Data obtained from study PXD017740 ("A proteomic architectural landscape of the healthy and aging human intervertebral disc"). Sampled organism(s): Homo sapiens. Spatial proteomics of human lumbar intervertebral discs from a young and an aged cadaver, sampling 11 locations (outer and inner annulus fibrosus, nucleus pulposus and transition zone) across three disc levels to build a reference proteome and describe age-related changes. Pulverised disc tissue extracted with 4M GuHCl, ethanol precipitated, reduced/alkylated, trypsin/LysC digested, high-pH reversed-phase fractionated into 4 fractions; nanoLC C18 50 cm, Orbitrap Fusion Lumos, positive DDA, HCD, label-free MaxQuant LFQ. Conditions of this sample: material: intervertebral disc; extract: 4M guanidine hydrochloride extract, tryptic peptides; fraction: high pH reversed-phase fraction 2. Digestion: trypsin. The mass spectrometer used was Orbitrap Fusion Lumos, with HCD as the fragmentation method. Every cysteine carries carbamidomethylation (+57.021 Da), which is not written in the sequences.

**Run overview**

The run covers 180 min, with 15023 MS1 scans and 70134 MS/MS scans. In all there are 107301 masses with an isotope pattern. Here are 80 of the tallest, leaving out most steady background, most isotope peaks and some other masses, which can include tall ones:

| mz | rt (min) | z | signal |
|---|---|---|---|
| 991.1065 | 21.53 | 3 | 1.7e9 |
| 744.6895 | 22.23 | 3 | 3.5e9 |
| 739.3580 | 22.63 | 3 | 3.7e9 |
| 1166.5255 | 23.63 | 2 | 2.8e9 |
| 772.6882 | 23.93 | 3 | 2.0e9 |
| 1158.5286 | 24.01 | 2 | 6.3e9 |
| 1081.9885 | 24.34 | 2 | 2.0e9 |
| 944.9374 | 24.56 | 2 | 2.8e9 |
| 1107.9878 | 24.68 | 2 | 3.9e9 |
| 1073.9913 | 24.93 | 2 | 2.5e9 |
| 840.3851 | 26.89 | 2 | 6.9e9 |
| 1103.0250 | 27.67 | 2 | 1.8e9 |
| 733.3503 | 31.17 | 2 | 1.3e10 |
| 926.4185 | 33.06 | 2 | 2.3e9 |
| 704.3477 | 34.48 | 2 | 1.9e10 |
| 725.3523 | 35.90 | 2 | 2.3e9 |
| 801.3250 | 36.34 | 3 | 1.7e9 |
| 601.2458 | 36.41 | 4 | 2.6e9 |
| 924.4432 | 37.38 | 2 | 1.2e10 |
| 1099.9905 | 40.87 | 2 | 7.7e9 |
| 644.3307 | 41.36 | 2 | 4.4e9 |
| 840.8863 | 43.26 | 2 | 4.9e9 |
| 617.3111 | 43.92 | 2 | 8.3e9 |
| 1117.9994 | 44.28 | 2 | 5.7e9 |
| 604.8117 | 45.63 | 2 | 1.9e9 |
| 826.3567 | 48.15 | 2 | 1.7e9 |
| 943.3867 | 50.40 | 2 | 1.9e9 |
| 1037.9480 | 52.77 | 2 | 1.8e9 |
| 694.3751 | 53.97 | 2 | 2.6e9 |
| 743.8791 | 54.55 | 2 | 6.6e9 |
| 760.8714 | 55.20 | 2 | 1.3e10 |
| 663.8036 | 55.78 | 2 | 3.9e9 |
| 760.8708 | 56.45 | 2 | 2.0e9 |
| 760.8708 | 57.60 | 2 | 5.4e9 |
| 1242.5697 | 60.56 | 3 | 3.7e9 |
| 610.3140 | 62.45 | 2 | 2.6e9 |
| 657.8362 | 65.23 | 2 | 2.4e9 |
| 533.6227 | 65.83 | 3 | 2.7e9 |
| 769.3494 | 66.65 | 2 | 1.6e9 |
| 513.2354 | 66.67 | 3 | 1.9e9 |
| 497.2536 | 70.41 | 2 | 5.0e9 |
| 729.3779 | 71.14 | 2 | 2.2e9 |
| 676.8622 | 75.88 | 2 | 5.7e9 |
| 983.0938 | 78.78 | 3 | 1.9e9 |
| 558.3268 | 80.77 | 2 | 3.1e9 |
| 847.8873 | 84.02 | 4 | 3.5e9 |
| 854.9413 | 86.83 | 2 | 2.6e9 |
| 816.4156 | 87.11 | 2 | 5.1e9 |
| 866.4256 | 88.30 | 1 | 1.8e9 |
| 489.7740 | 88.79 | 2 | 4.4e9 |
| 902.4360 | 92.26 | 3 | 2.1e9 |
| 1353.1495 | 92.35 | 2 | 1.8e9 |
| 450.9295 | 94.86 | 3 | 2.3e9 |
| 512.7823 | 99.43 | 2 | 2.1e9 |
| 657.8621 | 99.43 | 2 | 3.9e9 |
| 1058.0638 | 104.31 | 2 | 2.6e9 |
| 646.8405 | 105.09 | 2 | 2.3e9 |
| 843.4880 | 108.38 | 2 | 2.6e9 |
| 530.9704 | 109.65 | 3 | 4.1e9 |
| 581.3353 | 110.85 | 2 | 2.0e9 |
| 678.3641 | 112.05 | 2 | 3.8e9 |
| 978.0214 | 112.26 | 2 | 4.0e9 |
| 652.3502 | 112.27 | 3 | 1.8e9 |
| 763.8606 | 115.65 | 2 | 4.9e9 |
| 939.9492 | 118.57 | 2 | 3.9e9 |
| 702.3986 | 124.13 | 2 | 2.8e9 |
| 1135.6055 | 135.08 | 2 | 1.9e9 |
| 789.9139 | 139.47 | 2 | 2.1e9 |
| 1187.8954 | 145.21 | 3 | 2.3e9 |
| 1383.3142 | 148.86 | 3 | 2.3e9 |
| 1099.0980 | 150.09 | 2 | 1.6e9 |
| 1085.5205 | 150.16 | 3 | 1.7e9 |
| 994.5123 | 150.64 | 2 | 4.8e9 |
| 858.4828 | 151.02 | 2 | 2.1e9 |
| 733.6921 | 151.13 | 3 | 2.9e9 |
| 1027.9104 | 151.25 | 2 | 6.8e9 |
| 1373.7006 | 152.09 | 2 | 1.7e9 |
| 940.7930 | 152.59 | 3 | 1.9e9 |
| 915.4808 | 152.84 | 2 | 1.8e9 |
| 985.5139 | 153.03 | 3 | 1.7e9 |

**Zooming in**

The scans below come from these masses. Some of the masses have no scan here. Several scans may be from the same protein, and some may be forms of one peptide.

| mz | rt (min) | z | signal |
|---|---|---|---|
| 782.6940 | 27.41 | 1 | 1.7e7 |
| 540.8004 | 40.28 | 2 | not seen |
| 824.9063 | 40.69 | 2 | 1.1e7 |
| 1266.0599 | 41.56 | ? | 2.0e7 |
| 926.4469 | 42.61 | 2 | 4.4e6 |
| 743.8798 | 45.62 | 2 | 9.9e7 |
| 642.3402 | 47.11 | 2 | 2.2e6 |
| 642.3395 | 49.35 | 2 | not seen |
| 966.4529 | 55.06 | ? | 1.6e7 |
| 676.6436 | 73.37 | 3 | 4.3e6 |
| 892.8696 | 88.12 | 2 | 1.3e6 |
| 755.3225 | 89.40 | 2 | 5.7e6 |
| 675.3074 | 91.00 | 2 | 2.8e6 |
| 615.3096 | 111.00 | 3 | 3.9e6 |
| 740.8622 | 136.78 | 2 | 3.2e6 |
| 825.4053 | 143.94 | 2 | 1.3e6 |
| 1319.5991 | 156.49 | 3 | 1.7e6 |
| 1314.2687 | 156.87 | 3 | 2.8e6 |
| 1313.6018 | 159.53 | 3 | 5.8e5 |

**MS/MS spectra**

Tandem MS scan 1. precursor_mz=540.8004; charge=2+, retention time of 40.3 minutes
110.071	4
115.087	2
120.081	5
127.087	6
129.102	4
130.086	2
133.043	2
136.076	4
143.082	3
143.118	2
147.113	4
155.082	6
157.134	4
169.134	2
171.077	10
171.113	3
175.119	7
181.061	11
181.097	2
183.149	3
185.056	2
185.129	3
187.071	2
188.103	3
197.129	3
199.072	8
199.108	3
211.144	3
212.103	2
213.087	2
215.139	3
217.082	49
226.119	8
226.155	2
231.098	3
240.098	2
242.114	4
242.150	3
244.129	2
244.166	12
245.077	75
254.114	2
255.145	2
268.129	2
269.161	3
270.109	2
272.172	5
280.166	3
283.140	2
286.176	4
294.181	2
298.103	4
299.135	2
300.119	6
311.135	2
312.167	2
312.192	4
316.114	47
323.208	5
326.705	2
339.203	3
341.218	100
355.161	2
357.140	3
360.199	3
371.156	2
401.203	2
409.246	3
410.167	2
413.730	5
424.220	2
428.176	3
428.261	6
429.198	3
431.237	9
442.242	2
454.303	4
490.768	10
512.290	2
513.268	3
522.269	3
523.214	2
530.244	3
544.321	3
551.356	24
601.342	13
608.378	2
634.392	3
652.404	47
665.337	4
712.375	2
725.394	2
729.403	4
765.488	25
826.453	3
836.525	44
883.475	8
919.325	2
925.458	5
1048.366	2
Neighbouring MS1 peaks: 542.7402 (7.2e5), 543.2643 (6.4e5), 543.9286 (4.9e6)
Interpreted peaks:
* 147.11 = y1 +K
* 244.17 = y2 +P
* 341.22 = y3 +P
* 454.30 = y4 +L
* 551.36 = y5 +P
* 652.40 = y6 +T
* 326.71 = y6(2+)
* 765.49 = y7 +I
* 836.53 = y8 +A
* 245.08 = b2 +DE
* 316.11 = b3 +A
* 429.20 = b4 +I
* 530.24 = b5 +T
* 129.10 = y1-H2O
* 130.09 = y1-NH3
* 226.16 = y2-H2O
* 323.21 = y3-H2O
* 634.39 = y6-H2O
* 298.10 = b3-H2O
* 217.08 = a2
* 401.20 = a4
* 157.13 = int AI-CO
* 171.11 = int TP-CO
* 181.10 = int TP-H2O
* 183.15 = int PL-CO
* 185.13 = int AI
* 197.13 = int IT-H2O
* 199.11 = int TP
* 211.14 = int PL
* 215.14 = int IT
* 286.18 = int AIT
* 294.18 = int ITP-H2O
* 312.19 = int ITP
* 409.25 = int TPLP
Peptide candidates:
  DEAITPLPPK (confidence 99%)
Protein: Mimecan (OGN, P20774)

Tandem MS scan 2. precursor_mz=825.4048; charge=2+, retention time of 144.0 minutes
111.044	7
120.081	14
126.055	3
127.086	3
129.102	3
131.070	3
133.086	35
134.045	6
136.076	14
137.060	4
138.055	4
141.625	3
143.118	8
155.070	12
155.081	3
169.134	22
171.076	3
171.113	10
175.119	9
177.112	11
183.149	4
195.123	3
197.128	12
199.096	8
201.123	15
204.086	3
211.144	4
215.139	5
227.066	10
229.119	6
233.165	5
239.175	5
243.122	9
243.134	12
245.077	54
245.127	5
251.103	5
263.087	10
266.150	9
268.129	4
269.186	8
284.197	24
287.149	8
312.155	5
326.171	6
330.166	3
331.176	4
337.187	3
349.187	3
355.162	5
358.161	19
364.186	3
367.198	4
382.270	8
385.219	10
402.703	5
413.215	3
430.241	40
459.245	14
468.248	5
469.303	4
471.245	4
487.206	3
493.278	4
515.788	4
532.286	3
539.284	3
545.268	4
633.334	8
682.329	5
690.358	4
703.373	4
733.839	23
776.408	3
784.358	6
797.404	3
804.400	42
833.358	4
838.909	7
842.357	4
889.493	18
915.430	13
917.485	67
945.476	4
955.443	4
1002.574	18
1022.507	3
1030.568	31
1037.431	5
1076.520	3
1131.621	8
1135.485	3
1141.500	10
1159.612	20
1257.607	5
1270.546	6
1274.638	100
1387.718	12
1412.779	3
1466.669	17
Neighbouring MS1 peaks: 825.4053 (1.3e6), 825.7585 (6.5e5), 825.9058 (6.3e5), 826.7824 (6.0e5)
Interpreted peaks:
* 134.05 = y1 +D
* 263.09 = y2 +E
* 385.22 = b3 +RLD
* 532.29 = b4 +F
* 633.33 = b5 +T
* 690.36 = b6 +G
* 804.40 = b7 +N
* 402.70 = b7(2+)
* 917.49 = b8 +L
* 459.25 = b8(2+)
* 1030.57 = b9 +I
* 515.79 = b9(2+)
* 1159.61 = b10 +E
* 1274.64 = b11 +D
* 1387.72 = b12 +I
* 245.08 = y2-H2O
* 358.16 = y3-H2O
* 1257.61 = b11-NH3
* 776.41 = a7
* 889.49 = a8
* 1002.57 = a9
* 1131.62 = a10
* 201.12 = int LD-CO
* 215.14 = int IE-CO
* 229.12 = int LD
* 243.13 = int IE
* 471.25 = int LIED
* 487.21 = int EDIE
* 120.08 = imm. F
Peptide candidates:
  RLDFTGNLIEDIED (confidence 99%)
Protein: Mimecan (OGN, P20774)

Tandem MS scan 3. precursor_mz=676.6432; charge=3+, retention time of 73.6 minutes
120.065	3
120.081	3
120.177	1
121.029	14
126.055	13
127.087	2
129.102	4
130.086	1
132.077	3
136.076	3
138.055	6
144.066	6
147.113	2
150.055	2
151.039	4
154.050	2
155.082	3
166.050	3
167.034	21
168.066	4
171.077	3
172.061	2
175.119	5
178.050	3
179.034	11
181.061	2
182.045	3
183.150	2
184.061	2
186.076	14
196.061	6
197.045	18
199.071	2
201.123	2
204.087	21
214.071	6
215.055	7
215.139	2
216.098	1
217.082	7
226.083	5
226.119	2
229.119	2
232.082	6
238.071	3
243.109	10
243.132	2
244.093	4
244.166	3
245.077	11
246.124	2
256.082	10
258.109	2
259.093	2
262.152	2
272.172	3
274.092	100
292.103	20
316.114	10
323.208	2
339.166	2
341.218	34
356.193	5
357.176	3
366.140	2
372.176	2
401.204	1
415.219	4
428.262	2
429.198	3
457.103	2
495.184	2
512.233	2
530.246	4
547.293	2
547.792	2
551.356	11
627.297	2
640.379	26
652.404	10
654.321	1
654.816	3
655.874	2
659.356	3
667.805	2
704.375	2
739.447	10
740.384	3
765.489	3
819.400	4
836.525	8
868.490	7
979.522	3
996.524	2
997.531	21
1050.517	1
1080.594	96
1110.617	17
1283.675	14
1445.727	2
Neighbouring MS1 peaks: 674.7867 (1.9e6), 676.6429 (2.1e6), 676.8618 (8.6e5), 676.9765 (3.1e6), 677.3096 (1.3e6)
Interpreted peaks:
* 147.11 = y1 +K
* 244.17 = y2 +P
* 341.22 = y3 +P
* 551.36 = y5 +PL
* 652.40 = y6 +T
* 765.49 = y7 +I
* 836.53 = y8 +A
* 245.08 = b2 +DE
* 316.11 = b3 +A
* 429.20 = b4 +I
* 530.25 = b5 +T
* 627.30 = b6 +P
* 740.38 = b7 +L
* 129.10 = y1-H2O
* 130.09 = y1-NH3
* 323.21 = y3-H2O
* 512.23 = b5-H2O
* 217.08 = a2
* 401.20 = a4
* 138.06 = oxonium HexNAc fragment
* 144.07 = oxonium HexNAc fragment
* 168.07 = oxonium HexNAc-2H2O
* 186.08 = oxonium HexNAc-H2O
* 204.09 = oxonium HexNAc
* 274.09 = oxonium NeuAc-H2O
* 292.10 = oxonium NeuAc
* 366.14 = oxonium HexHexNAc
* 1080.59 = Y0
* 1283.68 = Y1
* 215.14 = int IT
* 415.22 = int EAIT
Peptide candidates:
  DEAIT[Glycan:O-HexNAc1Hex1NeuAc2]PLPPK (confidence 90%)
Protein: Mimecan (OGN, P20774)

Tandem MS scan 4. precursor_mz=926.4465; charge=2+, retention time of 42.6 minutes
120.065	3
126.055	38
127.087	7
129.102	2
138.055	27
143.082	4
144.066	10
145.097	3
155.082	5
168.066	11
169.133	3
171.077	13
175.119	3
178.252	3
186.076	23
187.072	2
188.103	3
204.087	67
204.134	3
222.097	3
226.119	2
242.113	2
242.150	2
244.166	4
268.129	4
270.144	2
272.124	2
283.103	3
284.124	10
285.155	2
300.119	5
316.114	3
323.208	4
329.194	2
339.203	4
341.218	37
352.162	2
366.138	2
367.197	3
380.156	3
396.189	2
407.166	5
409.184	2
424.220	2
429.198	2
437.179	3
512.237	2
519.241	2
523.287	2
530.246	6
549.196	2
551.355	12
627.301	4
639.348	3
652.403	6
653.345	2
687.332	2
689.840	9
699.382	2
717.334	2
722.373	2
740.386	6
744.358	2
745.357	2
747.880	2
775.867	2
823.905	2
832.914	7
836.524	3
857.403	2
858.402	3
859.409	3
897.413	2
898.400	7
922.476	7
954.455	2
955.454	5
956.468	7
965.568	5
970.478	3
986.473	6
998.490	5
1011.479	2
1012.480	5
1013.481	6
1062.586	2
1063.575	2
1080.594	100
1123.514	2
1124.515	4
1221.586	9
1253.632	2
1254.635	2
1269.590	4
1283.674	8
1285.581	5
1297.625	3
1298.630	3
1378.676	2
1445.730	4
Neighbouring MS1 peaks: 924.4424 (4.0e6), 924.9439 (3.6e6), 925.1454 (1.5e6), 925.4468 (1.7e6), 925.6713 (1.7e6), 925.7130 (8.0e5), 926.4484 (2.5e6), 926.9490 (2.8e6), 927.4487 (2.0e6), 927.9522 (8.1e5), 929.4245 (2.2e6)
Interpreted peaks:
* 244.17 = y2 +PK
* 341.22 = y3 +P
* 551.36 = y5 +PL
* 652.40 = y6 +T
* 836.52 = y8 +AI
* 965.57 = y9 +E
* 316.11 = b3 +DEA
* 429.20 = b4 +I
* 530.25 = b5 +T
* 627.30 = b6 +P
* 740.39 = b7 +L
* 129.10 = y1-H2O
* 323.21 = y3-H2O
* 512.24 = b5-H2O
* 722.37 = b7-H2O
* 138.06 = oxonium HexNAc fragment
* 144.07 = oxonium HexNAc fragment
* 168.07 = oxonium HexNAc-2H2O
* 186.08 = oxonium HexNAc-H2O
* 204.09 = oxonium HexNAc
* 366.14 = oxonium HexHexNAc
* 1080.59 = Y0
* 1283.67 = Y1
Peptide candidates:
  DEAIT[Glycan:O-HexNAc3Hex1]PLPPK (confidence 90%)
Protein: Mimecan (OGN, P20774)

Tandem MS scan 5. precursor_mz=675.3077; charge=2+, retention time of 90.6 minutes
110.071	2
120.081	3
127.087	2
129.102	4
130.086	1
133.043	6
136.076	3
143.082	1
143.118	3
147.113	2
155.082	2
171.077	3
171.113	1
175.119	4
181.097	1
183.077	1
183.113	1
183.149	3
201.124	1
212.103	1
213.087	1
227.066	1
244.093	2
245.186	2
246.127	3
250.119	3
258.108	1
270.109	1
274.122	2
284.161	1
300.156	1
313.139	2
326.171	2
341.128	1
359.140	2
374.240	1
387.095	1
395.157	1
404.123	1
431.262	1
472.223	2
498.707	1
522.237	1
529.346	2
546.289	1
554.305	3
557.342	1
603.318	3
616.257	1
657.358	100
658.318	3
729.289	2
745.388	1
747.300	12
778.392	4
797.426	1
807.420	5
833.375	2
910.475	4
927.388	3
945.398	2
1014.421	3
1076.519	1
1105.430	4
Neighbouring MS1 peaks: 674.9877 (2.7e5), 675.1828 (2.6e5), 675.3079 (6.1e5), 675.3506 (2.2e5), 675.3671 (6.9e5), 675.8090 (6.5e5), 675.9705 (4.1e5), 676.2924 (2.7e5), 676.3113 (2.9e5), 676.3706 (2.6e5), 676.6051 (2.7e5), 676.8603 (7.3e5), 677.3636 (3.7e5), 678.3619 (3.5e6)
Interpreted peaks:
* 245.19 = y2 +LL
* 603.32 = y5 +PTC
* 616.26 = b5
* 747.30 = b6 +M
* 945.40 = b8 +PT
* 1105.43 = b9 +C
* 729.29 = b6-H2O
* 927.39 = b8-H2O
* 133.04 = imm. C(cam)
Peptide candidates:
  KENDEMPTCLL (confidence 75%)
  another sequence or form (confidence 25%)
Protein: Mimecan (OGN, P20774), if the peptide is right

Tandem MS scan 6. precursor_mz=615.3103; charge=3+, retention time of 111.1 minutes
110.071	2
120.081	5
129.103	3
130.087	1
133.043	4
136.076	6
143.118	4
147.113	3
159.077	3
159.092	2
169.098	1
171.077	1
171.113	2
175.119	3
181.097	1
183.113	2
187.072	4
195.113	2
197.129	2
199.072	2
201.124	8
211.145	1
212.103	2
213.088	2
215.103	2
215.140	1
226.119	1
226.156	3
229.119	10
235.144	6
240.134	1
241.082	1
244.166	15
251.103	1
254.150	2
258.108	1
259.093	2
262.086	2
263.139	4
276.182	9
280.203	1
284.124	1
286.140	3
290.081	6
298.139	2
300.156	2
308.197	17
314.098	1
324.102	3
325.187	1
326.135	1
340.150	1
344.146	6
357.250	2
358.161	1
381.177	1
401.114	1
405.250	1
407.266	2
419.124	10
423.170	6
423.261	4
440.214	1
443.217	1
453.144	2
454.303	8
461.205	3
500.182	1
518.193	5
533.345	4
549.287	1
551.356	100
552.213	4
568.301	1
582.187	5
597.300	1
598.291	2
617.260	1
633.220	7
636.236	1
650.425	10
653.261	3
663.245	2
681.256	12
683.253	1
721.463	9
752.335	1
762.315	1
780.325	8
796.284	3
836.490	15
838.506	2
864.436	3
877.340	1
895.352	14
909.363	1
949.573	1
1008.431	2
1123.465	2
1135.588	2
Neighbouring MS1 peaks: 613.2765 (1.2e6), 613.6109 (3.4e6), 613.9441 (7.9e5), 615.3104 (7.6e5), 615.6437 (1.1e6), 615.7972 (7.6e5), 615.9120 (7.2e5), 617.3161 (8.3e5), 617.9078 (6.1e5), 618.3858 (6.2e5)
Interpreted peaks:
* 147.11 = y1 +K
* 244.17 = y2 +P
* 357.25 = y3 +L
* 454.30 = y4 +P
* 551.36 = y5 +P
* 276.18 = y5(2+)
* 650.43 = y6 +V
* 721.46 = y7 +A
* 836.49 = y8 +D
* 949.57 = y9 +I
* 263.14 = b2 +VY
* 423.17 = b3 +C
* 552.21 = b4 +E
* 681.26 = b5 +E
* 780.33 = b6 +V
* 895.35 = b7 +D
* 1008.43 = b8 +I
* 1123.47 = b9 +D
* 129.10 = y1-H2O
* 130.09 = y1-NH3
* 226.16 = y2-H2O
* 663.25 = b5-H2O
* 762.32 = b6-H2O
* 877.34 = b7-H2O
* 235.14 = a2
* 653.26 = a5
* 752.34 = a6
* 143.12 = int AV-CO
* 159.08 = int DA-CO
* 171.11 = int AV
* 187.07 = int DA
* 195.11 = int PP
* 197.13 = int VP
* 201.12 = int EV-CO
* 211.15 = int PL
* 215.10 = int VD
* 229.12 = int EV
* 241.08 = int EE-H2O
* 259.09 = int EE
* 262.09 = int CE-CO
* 286.14 = int DAV
* 290.08 = int CE
* 300.16 = int IDA
* 308.20 = int PPL
* 324.10 = int YC
* 326.14 = int EVD-H2O
* 340.15 = int EEV-H2O
* 344.15 = int EVD
* 358.16 = int EEV
* 401.11 = int CEE-H2O
* 405.25 = int PPLP
* 407.27 = int VPPL
* 419.12 = int CEE
* 443.22 = int VDID
* 453.14 = int YCE
* 518.19 = int CEEV
* 582.19 = int YCEE
* 133.04 = imm. C(cam)
* 136.08 = imm. Y
Peptide candidates:
  VYCEEVDIDAVPPLPK (confidence 99%)
Protein: Mimecan (OGN, P20774)

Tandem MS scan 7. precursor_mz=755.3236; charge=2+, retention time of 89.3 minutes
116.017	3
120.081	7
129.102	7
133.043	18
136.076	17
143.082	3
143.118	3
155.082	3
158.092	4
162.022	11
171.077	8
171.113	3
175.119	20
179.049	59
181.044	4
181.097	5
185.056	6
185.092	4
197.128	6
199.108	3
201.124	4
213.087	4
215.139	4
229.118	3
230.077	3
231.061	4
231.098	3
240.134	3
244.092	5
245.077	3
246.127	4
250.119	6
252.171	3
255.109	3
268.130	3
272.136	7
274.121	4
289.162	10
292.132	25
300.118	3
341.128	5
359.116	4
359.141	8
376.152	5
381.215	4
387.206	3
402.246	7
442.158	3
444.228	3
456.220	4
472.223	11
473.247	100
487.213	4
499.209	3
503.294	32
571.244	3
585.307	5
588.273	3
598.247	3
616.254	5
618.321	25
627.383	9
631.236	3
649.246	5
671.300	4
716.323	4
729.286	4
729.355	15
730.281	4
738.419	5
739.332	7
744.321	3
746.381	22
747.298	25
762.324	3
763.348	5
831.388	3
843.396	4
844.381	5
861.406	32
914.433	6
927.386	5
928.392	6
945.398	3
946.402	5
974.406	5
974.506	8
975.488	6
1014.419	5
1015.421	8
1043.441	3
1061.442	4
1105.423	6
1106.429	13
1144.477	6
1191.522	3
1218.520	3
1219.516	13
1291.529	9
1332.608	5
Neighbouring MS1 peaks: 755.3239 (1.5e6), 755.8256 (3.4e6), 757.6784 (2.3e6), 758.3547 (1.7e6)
Interpreted peaks:
* 179.05 = y1 +C
* 292.13 = y2 +L
* 763.35 = y6
* 487.21 = b4
* 616.25 = b5 +E
* 747.30 = b6 +M
* 945.40 = b8 +PT
* 1105.42 = b9 +C
* 1218.52 = b10 +L
* 274.12 = y2-H2O
* 387.21 = y3-H2O
* 240.13 = b2-H2O
* 598.25 = b5-H2O
* 729.29 = b6-H2O
* 927.39 = b8-H2O
* 133.04 = imm. C(cam)
Peptide candidates:
  KENDEMPTCLLC (confidence 99%)
Protein: Mimecan (OGN, P20774)

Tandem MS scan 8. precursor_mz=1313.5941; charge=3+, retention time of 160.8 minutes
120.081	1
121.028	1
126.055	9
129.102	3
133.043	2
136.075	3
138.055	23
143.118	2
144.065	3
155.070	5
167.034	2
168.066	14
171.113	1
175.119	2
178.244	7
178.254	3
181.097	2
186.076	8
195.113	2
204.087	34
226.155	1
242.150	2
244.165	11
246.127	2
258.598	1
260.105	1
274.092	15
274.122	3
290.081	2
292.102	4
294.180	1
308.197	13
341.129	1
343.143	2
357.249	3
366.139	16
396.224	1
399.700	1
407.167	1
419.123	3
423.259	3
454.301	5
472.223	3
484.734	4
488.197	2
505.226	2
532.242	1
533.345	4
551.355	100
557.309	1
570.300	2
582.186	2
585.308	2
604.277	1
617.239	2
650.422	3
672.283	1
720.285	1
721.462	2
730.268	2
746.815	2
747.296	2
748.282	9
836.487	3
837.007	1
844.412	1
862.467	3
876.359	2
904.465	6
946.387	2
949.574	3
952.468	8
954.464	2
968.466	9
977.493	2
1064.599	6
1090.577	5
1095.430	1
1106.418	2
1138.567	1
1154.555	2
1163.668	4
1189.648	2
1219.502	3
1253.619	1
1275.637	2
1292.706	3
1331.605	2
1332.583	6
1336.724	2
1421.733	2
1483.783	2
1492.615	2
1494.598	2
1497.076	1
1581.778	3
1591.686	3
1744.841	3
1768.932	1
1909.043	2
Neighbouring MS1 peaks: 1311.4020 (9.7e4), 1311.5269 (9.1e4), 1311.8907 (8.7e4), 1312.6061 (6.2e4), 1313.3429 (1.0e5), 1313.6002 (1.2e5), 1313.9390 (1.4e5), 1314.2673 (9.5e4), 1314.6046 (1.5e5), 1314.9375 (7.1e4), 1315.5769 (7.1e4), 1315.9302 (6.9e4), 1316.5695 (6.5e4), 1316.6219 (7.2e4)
Relative to scan 6, this peptide measures about 2094.85 Da heavier. Shared peaks include scan 6's y2, y3, y4, y5, y6, y7, y8 and y9.
Interpreted peaks:
* 244.17 = y2 +PK
* 357.25 = y3 +L
* 454.30 = y4 +P
* 551.36 = y5 +P
* 650.42 = y6 +V
* 721.46 = y7 +A
* 836.49 = y8 +D
* 949.57 = y9 +I
* 1064.60 = y10 +D
* 1163.67 = y11 +V
* 1292.71 = y12 +E
* 1421.73 = y13 +E
* 1581.78 = y14 +C
* 1744.84 = y15 +Y
* 488.20 = b4
* 617.24 = b5 +E
* 748.28 = b6 +M
* 946.39 = b8 +PT
* 1106.42 = b9 +C
* 1219.50 = b10 +L
* 1332.58 = b11 +L
* 1492.62 = b12 +C
* 746.82 = b12(2+)
* 1591.69 = b13 +V
* 876.36 = b14(2+) +C
* 129.10 = y1-H2O
* 226.16 = y2-H2O
* 730.27 = b6-H2O
* 720.29 = a6
* 294.18 = int VPP
* 308.20 = int PPL
* 419.12 = int CEE
* 472.22 = int PTCL
* 582.19 = int YCEE
* 585.31 = int PTCLL
* 133.04 = imm. C(cam)
* 136.08 = imm. Y
Peptide candidates:
  KEN[Deamidated]DEMPTCLLCVCLSGSVYCEEVDIDAVPPLPK (confidence 95%)
Protein: Mimecan (OGN, P20774)

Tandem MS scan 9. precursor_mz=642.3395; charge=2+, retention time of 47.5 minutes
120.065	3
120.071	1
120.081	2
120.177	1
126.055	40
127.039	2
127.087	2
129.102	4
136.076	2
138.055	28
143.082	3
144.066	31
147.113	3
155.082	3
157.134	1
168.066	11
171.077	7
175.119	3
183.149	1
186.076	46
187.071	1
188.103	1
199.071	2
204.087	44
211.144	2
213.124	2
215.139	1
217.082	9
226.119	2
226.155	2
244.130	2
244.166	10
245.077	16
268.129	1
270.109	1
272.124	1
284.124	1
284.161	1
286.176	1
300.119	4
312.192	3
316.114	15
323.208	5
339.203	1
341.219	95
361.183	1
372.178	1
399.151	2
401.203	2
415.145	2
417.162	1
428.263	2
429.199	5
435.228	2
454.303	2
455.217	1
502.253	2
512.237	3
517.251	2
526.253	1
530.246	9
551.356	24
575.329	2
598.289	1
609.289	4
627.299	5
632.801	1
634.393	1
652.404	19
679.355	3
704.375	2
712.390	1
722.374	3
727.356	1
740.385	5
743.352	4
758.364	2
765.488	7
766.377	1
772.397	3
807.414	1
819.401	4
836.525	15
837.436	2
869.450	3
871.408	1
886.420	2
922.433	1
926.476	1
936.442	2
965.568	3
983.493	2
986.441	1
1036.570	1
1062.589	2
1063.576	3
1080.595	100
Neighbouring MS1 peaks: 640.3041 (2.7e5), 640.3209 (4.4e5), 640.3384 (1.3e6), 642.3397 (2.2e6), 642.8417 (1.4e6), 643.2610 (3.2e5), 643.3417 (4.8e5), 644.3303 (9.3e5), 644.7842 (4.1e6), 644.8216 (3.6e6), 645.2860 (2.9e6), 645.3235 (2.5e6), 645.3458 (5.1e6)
Interpreted peaks:
* 147.11 = y1 +K
* 244.17 = y2 +P
* 341.22 = y3 +P
* 454.30 = y4 +L
* 551.36 = y5 +P
* 652.40 = y6 +T
* 765.49 = y7 +I
* 836.53 = y8 +A
* 965.57 = y9 +E
* 245.08 = b2 +DE
* 316.11 = b3 +A
* 429.20 = b4 +I
* 530.25 = b5 +T
* 627.30 = b6 +P
* 740.39 = b7 +L
* 837.44 = b8 +P
* 129.10 = y1-H2O
* 226.16 = y2-H2O
* 323.21 = y3-H2O
* 634.39 = y6-H2O
* 512.24 = b5-H2O
* 609.29 = b6-H2O
* 722.37 = b7-H2O
* 217.08 = a2
* 401.20 = a4
* 502.25 = a5
* 712.39 = a7
* 138.06 = oxonium HexNAc fragment
* 144.07 = oxonium HexNAc fragment
* 168.07 = oxonium HexNAc-2H2O
* 186.08 = oxonium HexNAc-H2O
* 204.09 = oxonium HexNAc
* 1080.60 = Y0
* 183.15 = int PL-CO
* 211.14 = int PL
* 215.14 = int IT
* 286.18 = int AIT
* 312.19 = int ITP
Peptide candidates:
  DEAIT[Glycan:O-HexNAc1]PLPPK (confidence 90%)
Protein: Mimecan (OGN, P20774)

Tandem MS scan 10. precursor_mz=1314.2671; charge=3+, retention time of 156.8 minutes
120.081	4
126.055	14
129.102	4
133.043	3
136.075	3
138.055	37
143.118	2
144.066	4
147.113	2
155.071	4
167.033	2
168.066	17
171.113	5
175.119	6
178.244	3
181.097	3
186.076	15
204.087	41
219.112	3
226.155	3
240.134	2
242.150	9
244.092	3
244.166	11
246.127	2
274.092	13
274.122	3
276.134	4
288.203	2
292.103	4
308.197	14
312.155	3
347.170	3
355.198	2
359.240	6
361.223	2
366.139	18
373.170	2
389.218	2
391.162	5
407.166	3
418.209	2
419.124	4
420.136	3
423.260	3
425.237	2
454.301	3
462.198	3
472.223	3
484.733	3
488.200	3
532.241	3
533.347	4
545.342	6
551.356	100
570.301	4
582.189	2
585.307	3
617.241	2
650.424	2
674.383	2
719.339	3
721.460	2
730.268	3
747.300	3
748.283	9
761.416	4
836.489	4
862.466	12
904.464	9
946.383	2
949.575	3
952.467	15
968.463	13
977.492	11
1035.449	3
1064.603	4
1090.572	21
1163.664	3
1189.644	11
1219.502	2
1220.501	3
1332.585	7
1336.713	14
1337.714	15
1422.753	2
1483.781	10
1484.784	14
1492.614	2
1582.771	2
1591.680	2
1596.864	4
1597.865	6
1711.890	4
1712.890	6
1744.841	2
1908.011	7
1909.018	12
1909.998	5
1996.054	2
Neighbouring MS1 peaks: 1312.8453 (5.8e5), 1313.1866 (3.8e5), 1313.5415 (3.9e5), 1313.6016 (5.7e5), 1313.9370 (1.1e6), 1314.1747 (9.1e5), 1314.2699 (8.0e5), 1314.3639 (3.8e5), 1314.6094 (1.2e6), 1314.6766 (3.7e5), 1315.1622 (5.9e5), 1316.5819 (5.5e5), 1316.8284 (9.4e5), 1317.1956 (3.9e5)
Interpreted peaks:
* 147.11 = y1 +K
* 244.17 = y2 +P
* 454.30 = y4 +PL
* 551.36 = y5 +P
* 650.42 = y6 +V
* 721.46 = y7 +A
* 836.49 = y8 +D
* 949.58 = y9 +I
* 1064.60 = y10 +D
* 1163.66 = y11 +V
* 1744.84 = y15
* 373.17 = b3 +KEN[Deamidated]
* 488.20 = b4 +D
* 617.24 = b5 +E
* 748.28 = b6 +M
* 946.38 = b8 +PT
* 1219.50 = b10 +CL
* 1332.59 = b11 +L
* 1492.61 = b12 +C
* 1591.68 = b13 +V
* 129.10 = y1-H2O
* 226.16 = y2-H2O
* 240.13 = b2-H2O
* 730.27 = b6-H2O
* 308.20 = int PPL
* 419.12 = int CEE
* 420.14 = int CVC
* 472.22 = int PTCL
* 582.19 = int YCEE
* 585.31 = int PTCLL
* 133.04 = imm. C(cam)
* 136.08 = imm. Y
* 1220.50 = b10 isotope
Peptide candidates:
  KEN[Deamidated]DEMPTCLLCVCLSGSVYCEEVDIDAVPPLPK as its M+2 isotope (confidence 90%)
Protein: Mimecan (OGN, P20774)

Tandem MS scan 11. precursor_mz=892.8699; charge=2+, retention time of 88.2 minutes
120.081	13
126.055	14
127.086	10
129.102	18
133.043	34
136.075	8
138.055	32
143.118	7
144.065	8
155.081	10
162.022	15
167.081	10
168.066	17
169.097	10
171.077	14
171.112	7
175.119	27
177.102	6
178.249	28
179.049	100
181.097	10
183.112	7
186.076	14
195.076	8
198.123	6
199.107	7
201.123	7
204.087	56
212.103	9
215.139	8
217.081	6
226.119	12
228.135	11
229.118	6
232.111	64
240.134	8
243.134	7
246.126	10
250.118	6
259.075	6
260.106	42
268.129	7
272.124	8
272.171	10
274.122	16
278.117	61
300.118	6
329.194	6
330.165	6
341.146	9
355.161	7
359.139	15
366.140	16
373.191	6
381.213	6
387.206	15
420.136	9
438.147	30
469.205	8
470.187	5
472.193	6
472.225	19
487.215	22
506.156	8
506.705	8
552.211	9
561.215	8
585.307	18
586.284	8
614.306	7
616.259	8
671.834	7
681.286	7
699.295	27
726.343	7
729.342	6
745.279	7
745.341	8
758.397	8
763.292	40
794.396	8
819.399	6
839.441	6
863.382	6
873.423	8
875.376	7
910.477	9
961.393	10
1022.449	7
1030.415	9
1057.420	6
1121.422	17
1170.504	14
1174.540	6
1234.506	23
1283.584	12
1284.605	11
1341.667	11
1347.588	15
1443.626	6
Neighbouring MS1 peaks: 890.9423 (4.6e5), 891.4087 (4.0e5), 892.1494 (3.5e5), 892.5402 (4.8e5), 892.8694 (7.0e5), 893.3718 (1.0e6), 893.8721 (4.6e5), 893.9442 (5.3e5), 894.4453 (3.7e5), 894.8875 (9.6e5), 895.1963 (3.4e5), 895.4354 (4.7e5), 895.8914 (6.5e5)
Relative to scan 7, this peptide measures about 275.09 Da heavier. Shared peaks include that scan's b4, b5 and y1.
Interpreted peaks:
* 179.05 = y1 +C
* 278.12 = y2 +V
* 438.15 = y3 +C
* 1022.45 = y8
* 487.22 = b4
* 616.26 = b5 +E
* 763.29 = b6 +M[Oxidation]
* 961.39 = b8 +PT
* 1121.42 = b9 +C
* 561.22 = b9(2+)
* 1234.51 = b10 +L
* 1347.59 = b11 +L
* 260.11 = y2-H2O
* 420.14 = y3-H2O
* 240.13 = b2-H2O
* 355.16 = b3-NH3
* 469.21 = b4-H2O
* 470.19 = b4-NH3
* 699.30 = b6-CH4SO
* 745.28 = b6-H2O
* 472.19 = b8-H2O(2+)
* 1057.42 = b9-CH4SO
* 552.21 = b9-H2O(2+)
* 1170.50 = b10-CH4SO
* 1443.63 = b12-CH4SO
* 359.14 = int PTC
* 373.19 = int LCV
* 387.21 = int CLL
* 472.23 = int PTCL
* 506.16 = int NDEM[Oxidation]
* 585.31 = int PTCLL
* 745.34 = int PTCLLC
* 133.04 = imm. C(cam)
Peptide candidates:
  KENDEM[Oxidation]PTCLLCVC (confidence 99%)
Protein: Mimecan (OGN, P20774)

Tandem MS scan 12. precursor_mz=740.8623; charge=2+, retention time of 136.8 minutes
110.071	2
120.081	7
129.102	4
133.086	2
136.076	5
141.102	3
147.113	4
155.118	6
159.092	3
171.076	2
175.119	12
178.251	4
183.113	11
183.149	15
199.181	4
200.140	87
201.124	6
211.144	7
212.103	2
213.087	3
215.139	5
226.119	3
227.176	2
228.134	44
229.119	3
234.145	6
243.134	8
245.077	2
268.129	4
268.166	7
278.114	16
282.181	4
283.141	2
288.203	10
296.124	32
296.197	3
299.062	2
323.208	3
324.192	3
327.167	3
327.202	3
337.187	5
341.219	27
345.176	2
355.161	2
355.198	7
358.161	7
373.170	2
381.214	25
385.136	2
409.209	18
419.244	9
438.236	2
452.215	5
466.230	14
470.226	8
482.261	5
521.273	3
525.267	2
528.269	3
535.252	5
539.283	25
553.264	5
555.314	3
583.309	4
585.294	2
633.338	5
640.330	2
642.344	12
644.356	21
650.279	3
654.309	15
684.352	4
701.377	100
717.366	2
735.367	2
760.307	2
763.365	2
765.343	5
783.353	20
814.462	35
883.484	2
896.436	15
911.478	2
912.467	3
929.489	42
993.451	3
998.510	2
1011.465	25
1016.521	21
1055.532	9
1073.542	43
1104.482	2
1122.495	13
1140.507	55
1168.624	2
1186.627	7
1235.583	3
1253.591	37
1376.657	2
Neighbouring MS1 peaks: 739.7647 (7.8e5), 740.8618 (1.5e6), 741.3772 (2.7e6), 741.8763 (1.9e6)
Interpreted peaks:
* 147.11 = y1 +K
* 234.15 = y2 +S
* 381.21 = y3 +F
* 482.26 = y4 +T
* 539.28 = y5 +G
* 654.31 = y6 +D
* 783.35 = y7 +E
* 896.44 = y8 +I
* 1011.47 = y9 +D
* 1140.51 = y10 +E
* 1253.59 = y11 +I
* 228.13 = b2 +NL
* 341.22 = b3 +I
* 585.29 = b5 +ED
* 129.10 = y1-H2O
* 521.27 = y5-H2O
* 765.34 = y7-H2O
* 993.45 = y9-H2O
* 1122.50 = y10-H2O
* 1235.58 = y11-H2O
* 323.21 = b3-H2O
* 324.19 = b3-NH3
* 200.14 = a2
* 199.18 = int LI-CO
* 201.12 = int DI-CO
* 215.14 = int IE-CO
* 227.18 = int LI
* 229.12 = int DI
* 243.13 = int IE
* 245.08 = int ED
* 358.16 = int IED
* 120.08 = imm. F
Peptide candidates:
  NLIEDIEDGTFSK (confidence 99%)
Protein: Mimecan (OGN, P20774)

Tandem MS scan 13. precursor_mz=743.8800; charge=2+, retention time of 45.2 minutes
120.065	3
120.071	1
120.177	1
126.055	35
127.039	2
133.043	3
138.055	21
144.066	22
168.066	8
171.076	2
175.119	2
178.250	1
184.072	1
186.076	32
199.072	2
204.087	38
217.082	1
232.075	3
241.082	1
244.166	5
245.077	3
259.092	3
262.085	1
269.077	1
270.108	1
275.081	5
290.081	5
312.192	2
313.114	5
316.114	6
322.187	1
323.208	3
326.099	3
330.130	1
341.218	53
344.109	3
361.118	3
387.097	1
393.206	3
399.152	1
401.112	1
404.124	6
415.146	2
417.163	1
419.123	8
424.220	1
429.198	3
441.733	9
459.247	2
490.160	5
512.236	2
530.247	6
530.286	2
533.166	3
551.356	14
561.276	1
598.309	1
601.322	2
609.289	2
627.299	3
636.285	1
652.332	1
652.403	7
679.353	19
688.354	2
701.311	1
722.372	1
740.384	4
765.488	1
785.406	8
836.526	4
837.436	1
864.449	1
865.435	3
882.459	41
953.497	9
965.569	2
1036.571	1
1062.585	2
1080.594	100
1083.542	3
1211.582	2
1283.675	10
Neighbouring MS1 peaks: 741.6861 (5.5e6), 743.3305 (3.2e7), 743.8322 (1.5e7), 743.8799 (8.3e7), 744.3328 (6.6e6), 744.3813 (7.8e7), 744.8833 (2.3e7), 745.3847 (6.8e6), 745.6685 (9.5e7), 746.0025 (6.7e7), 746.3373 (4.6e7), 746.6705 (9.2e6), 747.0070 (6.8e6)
Interpreted peaks:
* 244.17 = y2 +PK
* 341.22 = y3 +P
* 551.36 = y5 +PL
* 652.40 = y6 +T
* 765.49 = y7 +I
* 836.53 = y8 +A
* 965.57 = y9 +E
* 245.08 = b2 +DE
* 316.11 = b3 +A
* 429.20 = b4 +I
* 530.25 = b5 +T
* 627.30 = b6 +P
* 740.38 = b7 +L
* 837.44 = b8 +P
* 323.21 = y3-H2O
* 512.24 = b5-H2O
* 609.29 = b6-H2O
* 722.37 = b7-H2O
* 217.08 = a2
* 138.06 = oxonium HexNAc fragment
* 144.07 = oxonium HexNAc fragment
* 168.07 = oxonium HexNAc-2H2O
* 186.08 = oxonium HexNAc-H2O
* 204.09 = oxonium HexNAc
* 1080.59 = Y0
* 1283.68 = Y1
* 312.19 = int ITP
Peptide candidates:
  DEAIT[Glycan:O-HexNAc2]PLPPK (confidence 90%)
Protein: Mimecan (OGN, P20774)

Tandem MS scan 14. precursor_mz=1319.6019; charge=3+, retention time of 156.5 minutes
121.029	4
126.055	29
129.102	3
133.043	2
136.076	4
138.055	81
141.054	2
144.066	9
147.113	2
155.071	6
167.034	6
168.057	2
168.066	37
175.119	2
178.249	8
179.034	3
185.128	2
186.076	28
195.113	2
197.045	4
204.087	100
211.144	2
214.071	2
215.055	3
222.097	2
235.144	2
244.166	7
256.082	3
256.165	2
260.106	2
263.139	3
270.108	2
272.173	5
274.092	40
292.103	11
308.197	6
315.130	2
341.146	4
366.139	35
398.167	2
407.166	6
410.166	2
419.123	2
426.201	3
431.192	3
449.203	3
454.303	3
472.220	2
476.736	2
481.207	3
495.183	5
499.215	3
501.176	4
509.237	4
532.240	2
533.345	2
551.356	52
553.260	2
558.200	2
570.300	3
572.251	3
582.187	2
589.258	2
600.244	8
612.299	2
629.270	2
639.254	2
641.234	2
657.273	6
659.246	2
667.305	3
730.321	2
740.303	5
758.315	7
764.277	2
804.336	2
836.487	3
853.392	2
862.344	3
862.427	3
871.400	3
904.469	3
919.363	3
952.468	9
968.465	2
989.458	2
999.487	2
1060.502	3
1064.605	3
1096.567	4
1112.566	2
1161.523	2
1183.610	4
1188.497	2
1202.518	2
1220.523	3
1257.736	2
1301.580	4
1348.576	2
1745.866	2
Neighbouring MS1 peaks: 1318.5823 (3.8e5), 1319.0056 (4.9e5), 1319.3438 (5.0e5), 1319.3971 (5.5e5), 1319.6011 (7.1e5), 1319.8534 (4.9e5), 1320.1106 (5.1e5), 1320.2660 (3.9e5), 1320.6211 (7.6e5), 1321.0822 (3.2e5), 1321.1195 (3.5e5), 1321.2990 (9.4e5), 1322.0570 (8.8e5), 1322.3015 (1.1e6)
Interpreted peaks:
* 147.11 = y1 +K
* 244.17 = y2 +P
* 454.30 = y4 +PL
* 551.36 = y5 +P
* 836.49 = y8 +DAV
* 1064.61 = y10 +DI
* 764.28 = b6
* 1348.58 = b11
* 804.34 = b13(2+) +CV
* 129.10 = y1-H2O
* 133.04 = imm. C(cam)
* 136.08 = imm. Y
Peptide candidates:
  KEN[Deamidated]DEM[Oxidation]PTCLLCVCLSGSVYCEEVDIDAVPPLPK as its M+2 isotope (confidence 40%)
  another sequence or form (confidence 60%)
Protein: Mimecan (OGN, P20774), if the peptide is right

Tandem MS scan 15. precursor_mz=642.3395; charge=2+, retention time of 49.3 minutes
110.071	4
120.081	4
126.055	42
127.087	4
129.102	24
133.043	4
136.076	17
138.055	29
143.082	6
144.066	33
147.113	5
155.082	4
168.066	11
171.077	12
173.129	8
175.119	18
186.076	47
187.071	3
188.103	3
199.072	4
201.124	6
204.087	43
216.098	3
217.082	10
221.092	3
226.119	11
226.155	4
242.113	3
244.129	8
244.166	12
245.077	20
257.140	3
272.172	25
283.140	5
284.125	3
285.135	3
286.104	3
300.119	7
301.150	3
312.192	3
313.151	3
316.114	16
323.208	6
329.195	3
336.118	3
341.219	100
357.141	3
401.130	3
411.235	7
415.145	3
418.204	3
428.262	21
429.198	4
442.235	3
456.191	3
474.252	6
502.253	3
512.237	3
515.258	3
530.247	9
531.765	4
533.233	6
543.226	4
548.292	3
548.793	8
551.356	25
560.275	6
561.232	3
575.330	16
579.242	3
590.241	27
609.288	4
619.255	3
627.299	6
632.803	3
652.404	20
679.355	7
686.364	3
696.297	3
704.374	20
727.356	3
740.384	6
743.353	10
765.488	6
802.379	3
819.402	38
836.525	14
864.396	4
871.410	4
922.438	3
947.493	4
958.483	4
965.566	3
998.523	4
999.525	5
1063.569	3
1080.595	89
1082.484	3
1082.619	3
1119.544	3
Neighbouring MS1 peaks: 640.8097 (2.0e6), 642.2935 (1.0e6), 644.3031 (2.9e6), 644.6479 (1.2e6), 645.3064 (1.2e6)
Interpreted peaks:
* 147.11 = y1 +K
* 244.17 = y2 +P
* 341.22 = y3 +P
* 551.36 = y5 +PL
* 652.40 = y6 +T
* 765.49 = y7 +I
* 836.53 = y8 +A
* 965.57 = y9 +E
* 245.08 = b2 +DE
* 316.11 = b3 +A
* 429.20 = b4 +I
* 530.25 = b5 +T
* 627.30 = b6 +P
* 740.38 = b7 +L
* 129.10 = y1-H2O
* 226.16 = y2-H2O
* 323.21 = y3-H2O
* 512.24 = b5-H2O
* 609.29 = b6-H2O
* 217.08 = a2
* 502.25 = a5
* 138.06 = oxonium HexNAc fragment
* 144.07 = oxonium HexNAc fragment
* 168.07 = oxonium HexNAc-2H2O
* 186.08 = oxonium HexNAc-H2O
* 204.09 = oxonium HexNAc
* 1080.60 = Y0
* 312.19 = int ITP
Peptide candidates:
  DEAIT[Glycan:O-HexNAc1]PLPPK (confidence 90%)
Protein: Mimecan (OGN, P20774)

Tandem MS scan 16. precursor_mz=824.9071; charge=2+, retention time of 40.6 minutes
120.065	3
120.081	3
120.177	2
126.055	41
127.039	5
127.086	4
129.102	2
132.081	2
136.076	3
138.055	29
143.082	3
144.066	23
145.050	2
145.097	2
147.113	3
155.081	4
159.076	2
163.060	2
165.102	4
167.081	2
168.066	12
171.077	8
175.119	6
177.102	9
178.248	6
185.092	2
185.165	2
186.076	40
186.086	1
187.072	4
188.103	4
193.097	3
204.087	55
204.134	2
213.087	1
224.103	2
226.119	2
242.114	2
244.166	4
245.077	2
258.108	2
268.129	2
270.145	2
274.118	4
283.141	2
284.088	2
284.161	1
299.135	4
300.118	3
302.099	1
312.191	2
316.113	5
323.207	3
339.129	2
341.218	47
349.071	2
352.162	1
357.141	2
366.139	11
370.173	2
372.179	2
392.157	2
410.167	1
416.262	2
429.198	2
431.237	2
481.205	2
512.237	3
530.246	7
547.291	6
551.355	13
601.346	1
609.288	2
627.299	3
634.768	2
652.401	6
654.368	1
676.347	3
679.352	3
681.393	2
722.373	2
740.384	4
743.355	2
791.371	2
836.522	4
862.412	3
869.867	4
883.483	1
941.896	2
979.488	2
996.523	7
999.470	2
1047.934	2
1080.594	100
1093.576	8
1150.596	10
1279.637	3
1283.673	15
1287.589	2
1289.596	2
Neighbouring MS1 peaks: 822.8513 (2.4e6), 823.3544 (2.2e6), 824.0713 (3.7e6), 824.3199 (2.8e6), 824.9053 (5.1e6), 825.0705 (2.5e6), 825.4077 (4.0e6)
Interpreted peaks:
* 147.11 = y1 +K
* 244.17 = y2 +P
* 341.22 = y3 +P
* 551.36 = y5 +PL
* 652.40 = y6 +T
* 836.52 = y8 +AI
* 245.08 = b2 +DE
* 316.11 = b3 +A
* 429.20 = b4 +I
* 530.25 = b5 +T
* 627.30 = b6 +P
* 740.38 = b7 +L
* 129.10 = y1-H2O
* 323.21 = y3-H2O
* 512.24 = b5-H2O
* 609.29 = b6-H2O
* 722.37 = b7-H2O
* 138.06 = oxonium HexNAc fragment
* 144.07 = oxonium HexNAc fragment
* 168.07 = oxonium HexNAc-2H2O
* 186.08 = oxonium HexNAc-H2O
* 204.09 = oxonium HexNAc
* 366.14 = oxonium HexHexNAc
* 1080.59 = Y0
* 1283.67 = Y1
* 312.19 = int ITP
Peptide candidates:
  DEAIT[Glycan:O-HexNAc2Hex1]PLPPK (confidence 90%)
Protein: Mimecan (OGN, P20774)

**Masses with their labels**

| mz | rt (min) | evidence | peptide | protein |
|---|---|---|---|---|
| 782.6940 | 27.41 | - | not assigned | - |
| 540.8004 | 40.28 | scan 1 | DEAITPLPPK | OGN |
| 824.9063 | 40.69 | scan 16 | DEAIT[Glycan:O-HexNAc2Hex1]PLPPK | OGN |
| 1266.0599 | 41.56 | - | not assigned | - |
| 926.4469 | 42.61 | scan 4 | DEAIT[Glycan:O-HexNAc3Hex1]PLPPK | OGN |
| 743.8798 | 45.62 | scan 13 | DEAIT[Glycan:O-HexNAc2]PLPPK | OGN |
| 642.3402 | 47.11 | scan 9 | DEAIT[Glycan:O-HexNAc1]PLPPK | OGN |
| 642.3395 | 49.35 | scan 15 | DEAIT[Glycan:O-HexNAc1]PLPPK | OGN |
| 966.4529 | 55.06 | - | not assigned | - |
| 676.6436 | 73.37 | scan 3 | DEAIT[Glycan:O-HexNAc1Hex1NeuAc2]PLPPK | OGN |
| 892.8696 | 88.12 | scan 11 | KENDEM[Oxidation]PTCLLCVC | OGN |
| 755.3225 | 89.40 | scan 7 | KENDEMPTCLLC | OGN |
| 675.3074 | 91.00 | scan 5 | KENDEMPTCLL (uncertain) | OGN, if the peptide is right |
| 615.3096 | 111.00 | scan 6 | VYCEEVDIDAVPPLPK | OGN |
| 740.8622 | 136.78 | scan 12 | NLIEDIEDGTFSK | OGN |
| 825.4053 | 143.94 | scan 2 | RLDFTGNLIEDIED | OGN |
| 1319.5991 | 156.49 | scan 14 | KEN[Deamidated]DEM[Oxidation]PTCLLCVCLSGSVYCEEVDIDAVPPLPK as its M+2 isotope (only a guess) | OGN, if the peptide is right |
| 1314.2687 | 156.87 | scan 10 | KEN[Deamidated]DEMPTCLLCVCLSGSVYCEEVDIDAVPPLPK as its M+2 isotope | OGN |
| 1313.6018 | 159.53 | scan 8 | KEN[Deamidated]DEMPTCLLCVCLSGSVYCEEVDIDAVPPLPK | OGN |

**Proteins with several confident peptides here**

- Scans 1, 2, 3, 4, 6, 7, 8, 9, 10, 11, 12, 13, 15 and 16: 7 peptides of Mimecan (OGN, P20774). These scans cover residues 76-119 and 147-165 of its 298 residues. Scans 5 and 14 may belong here too.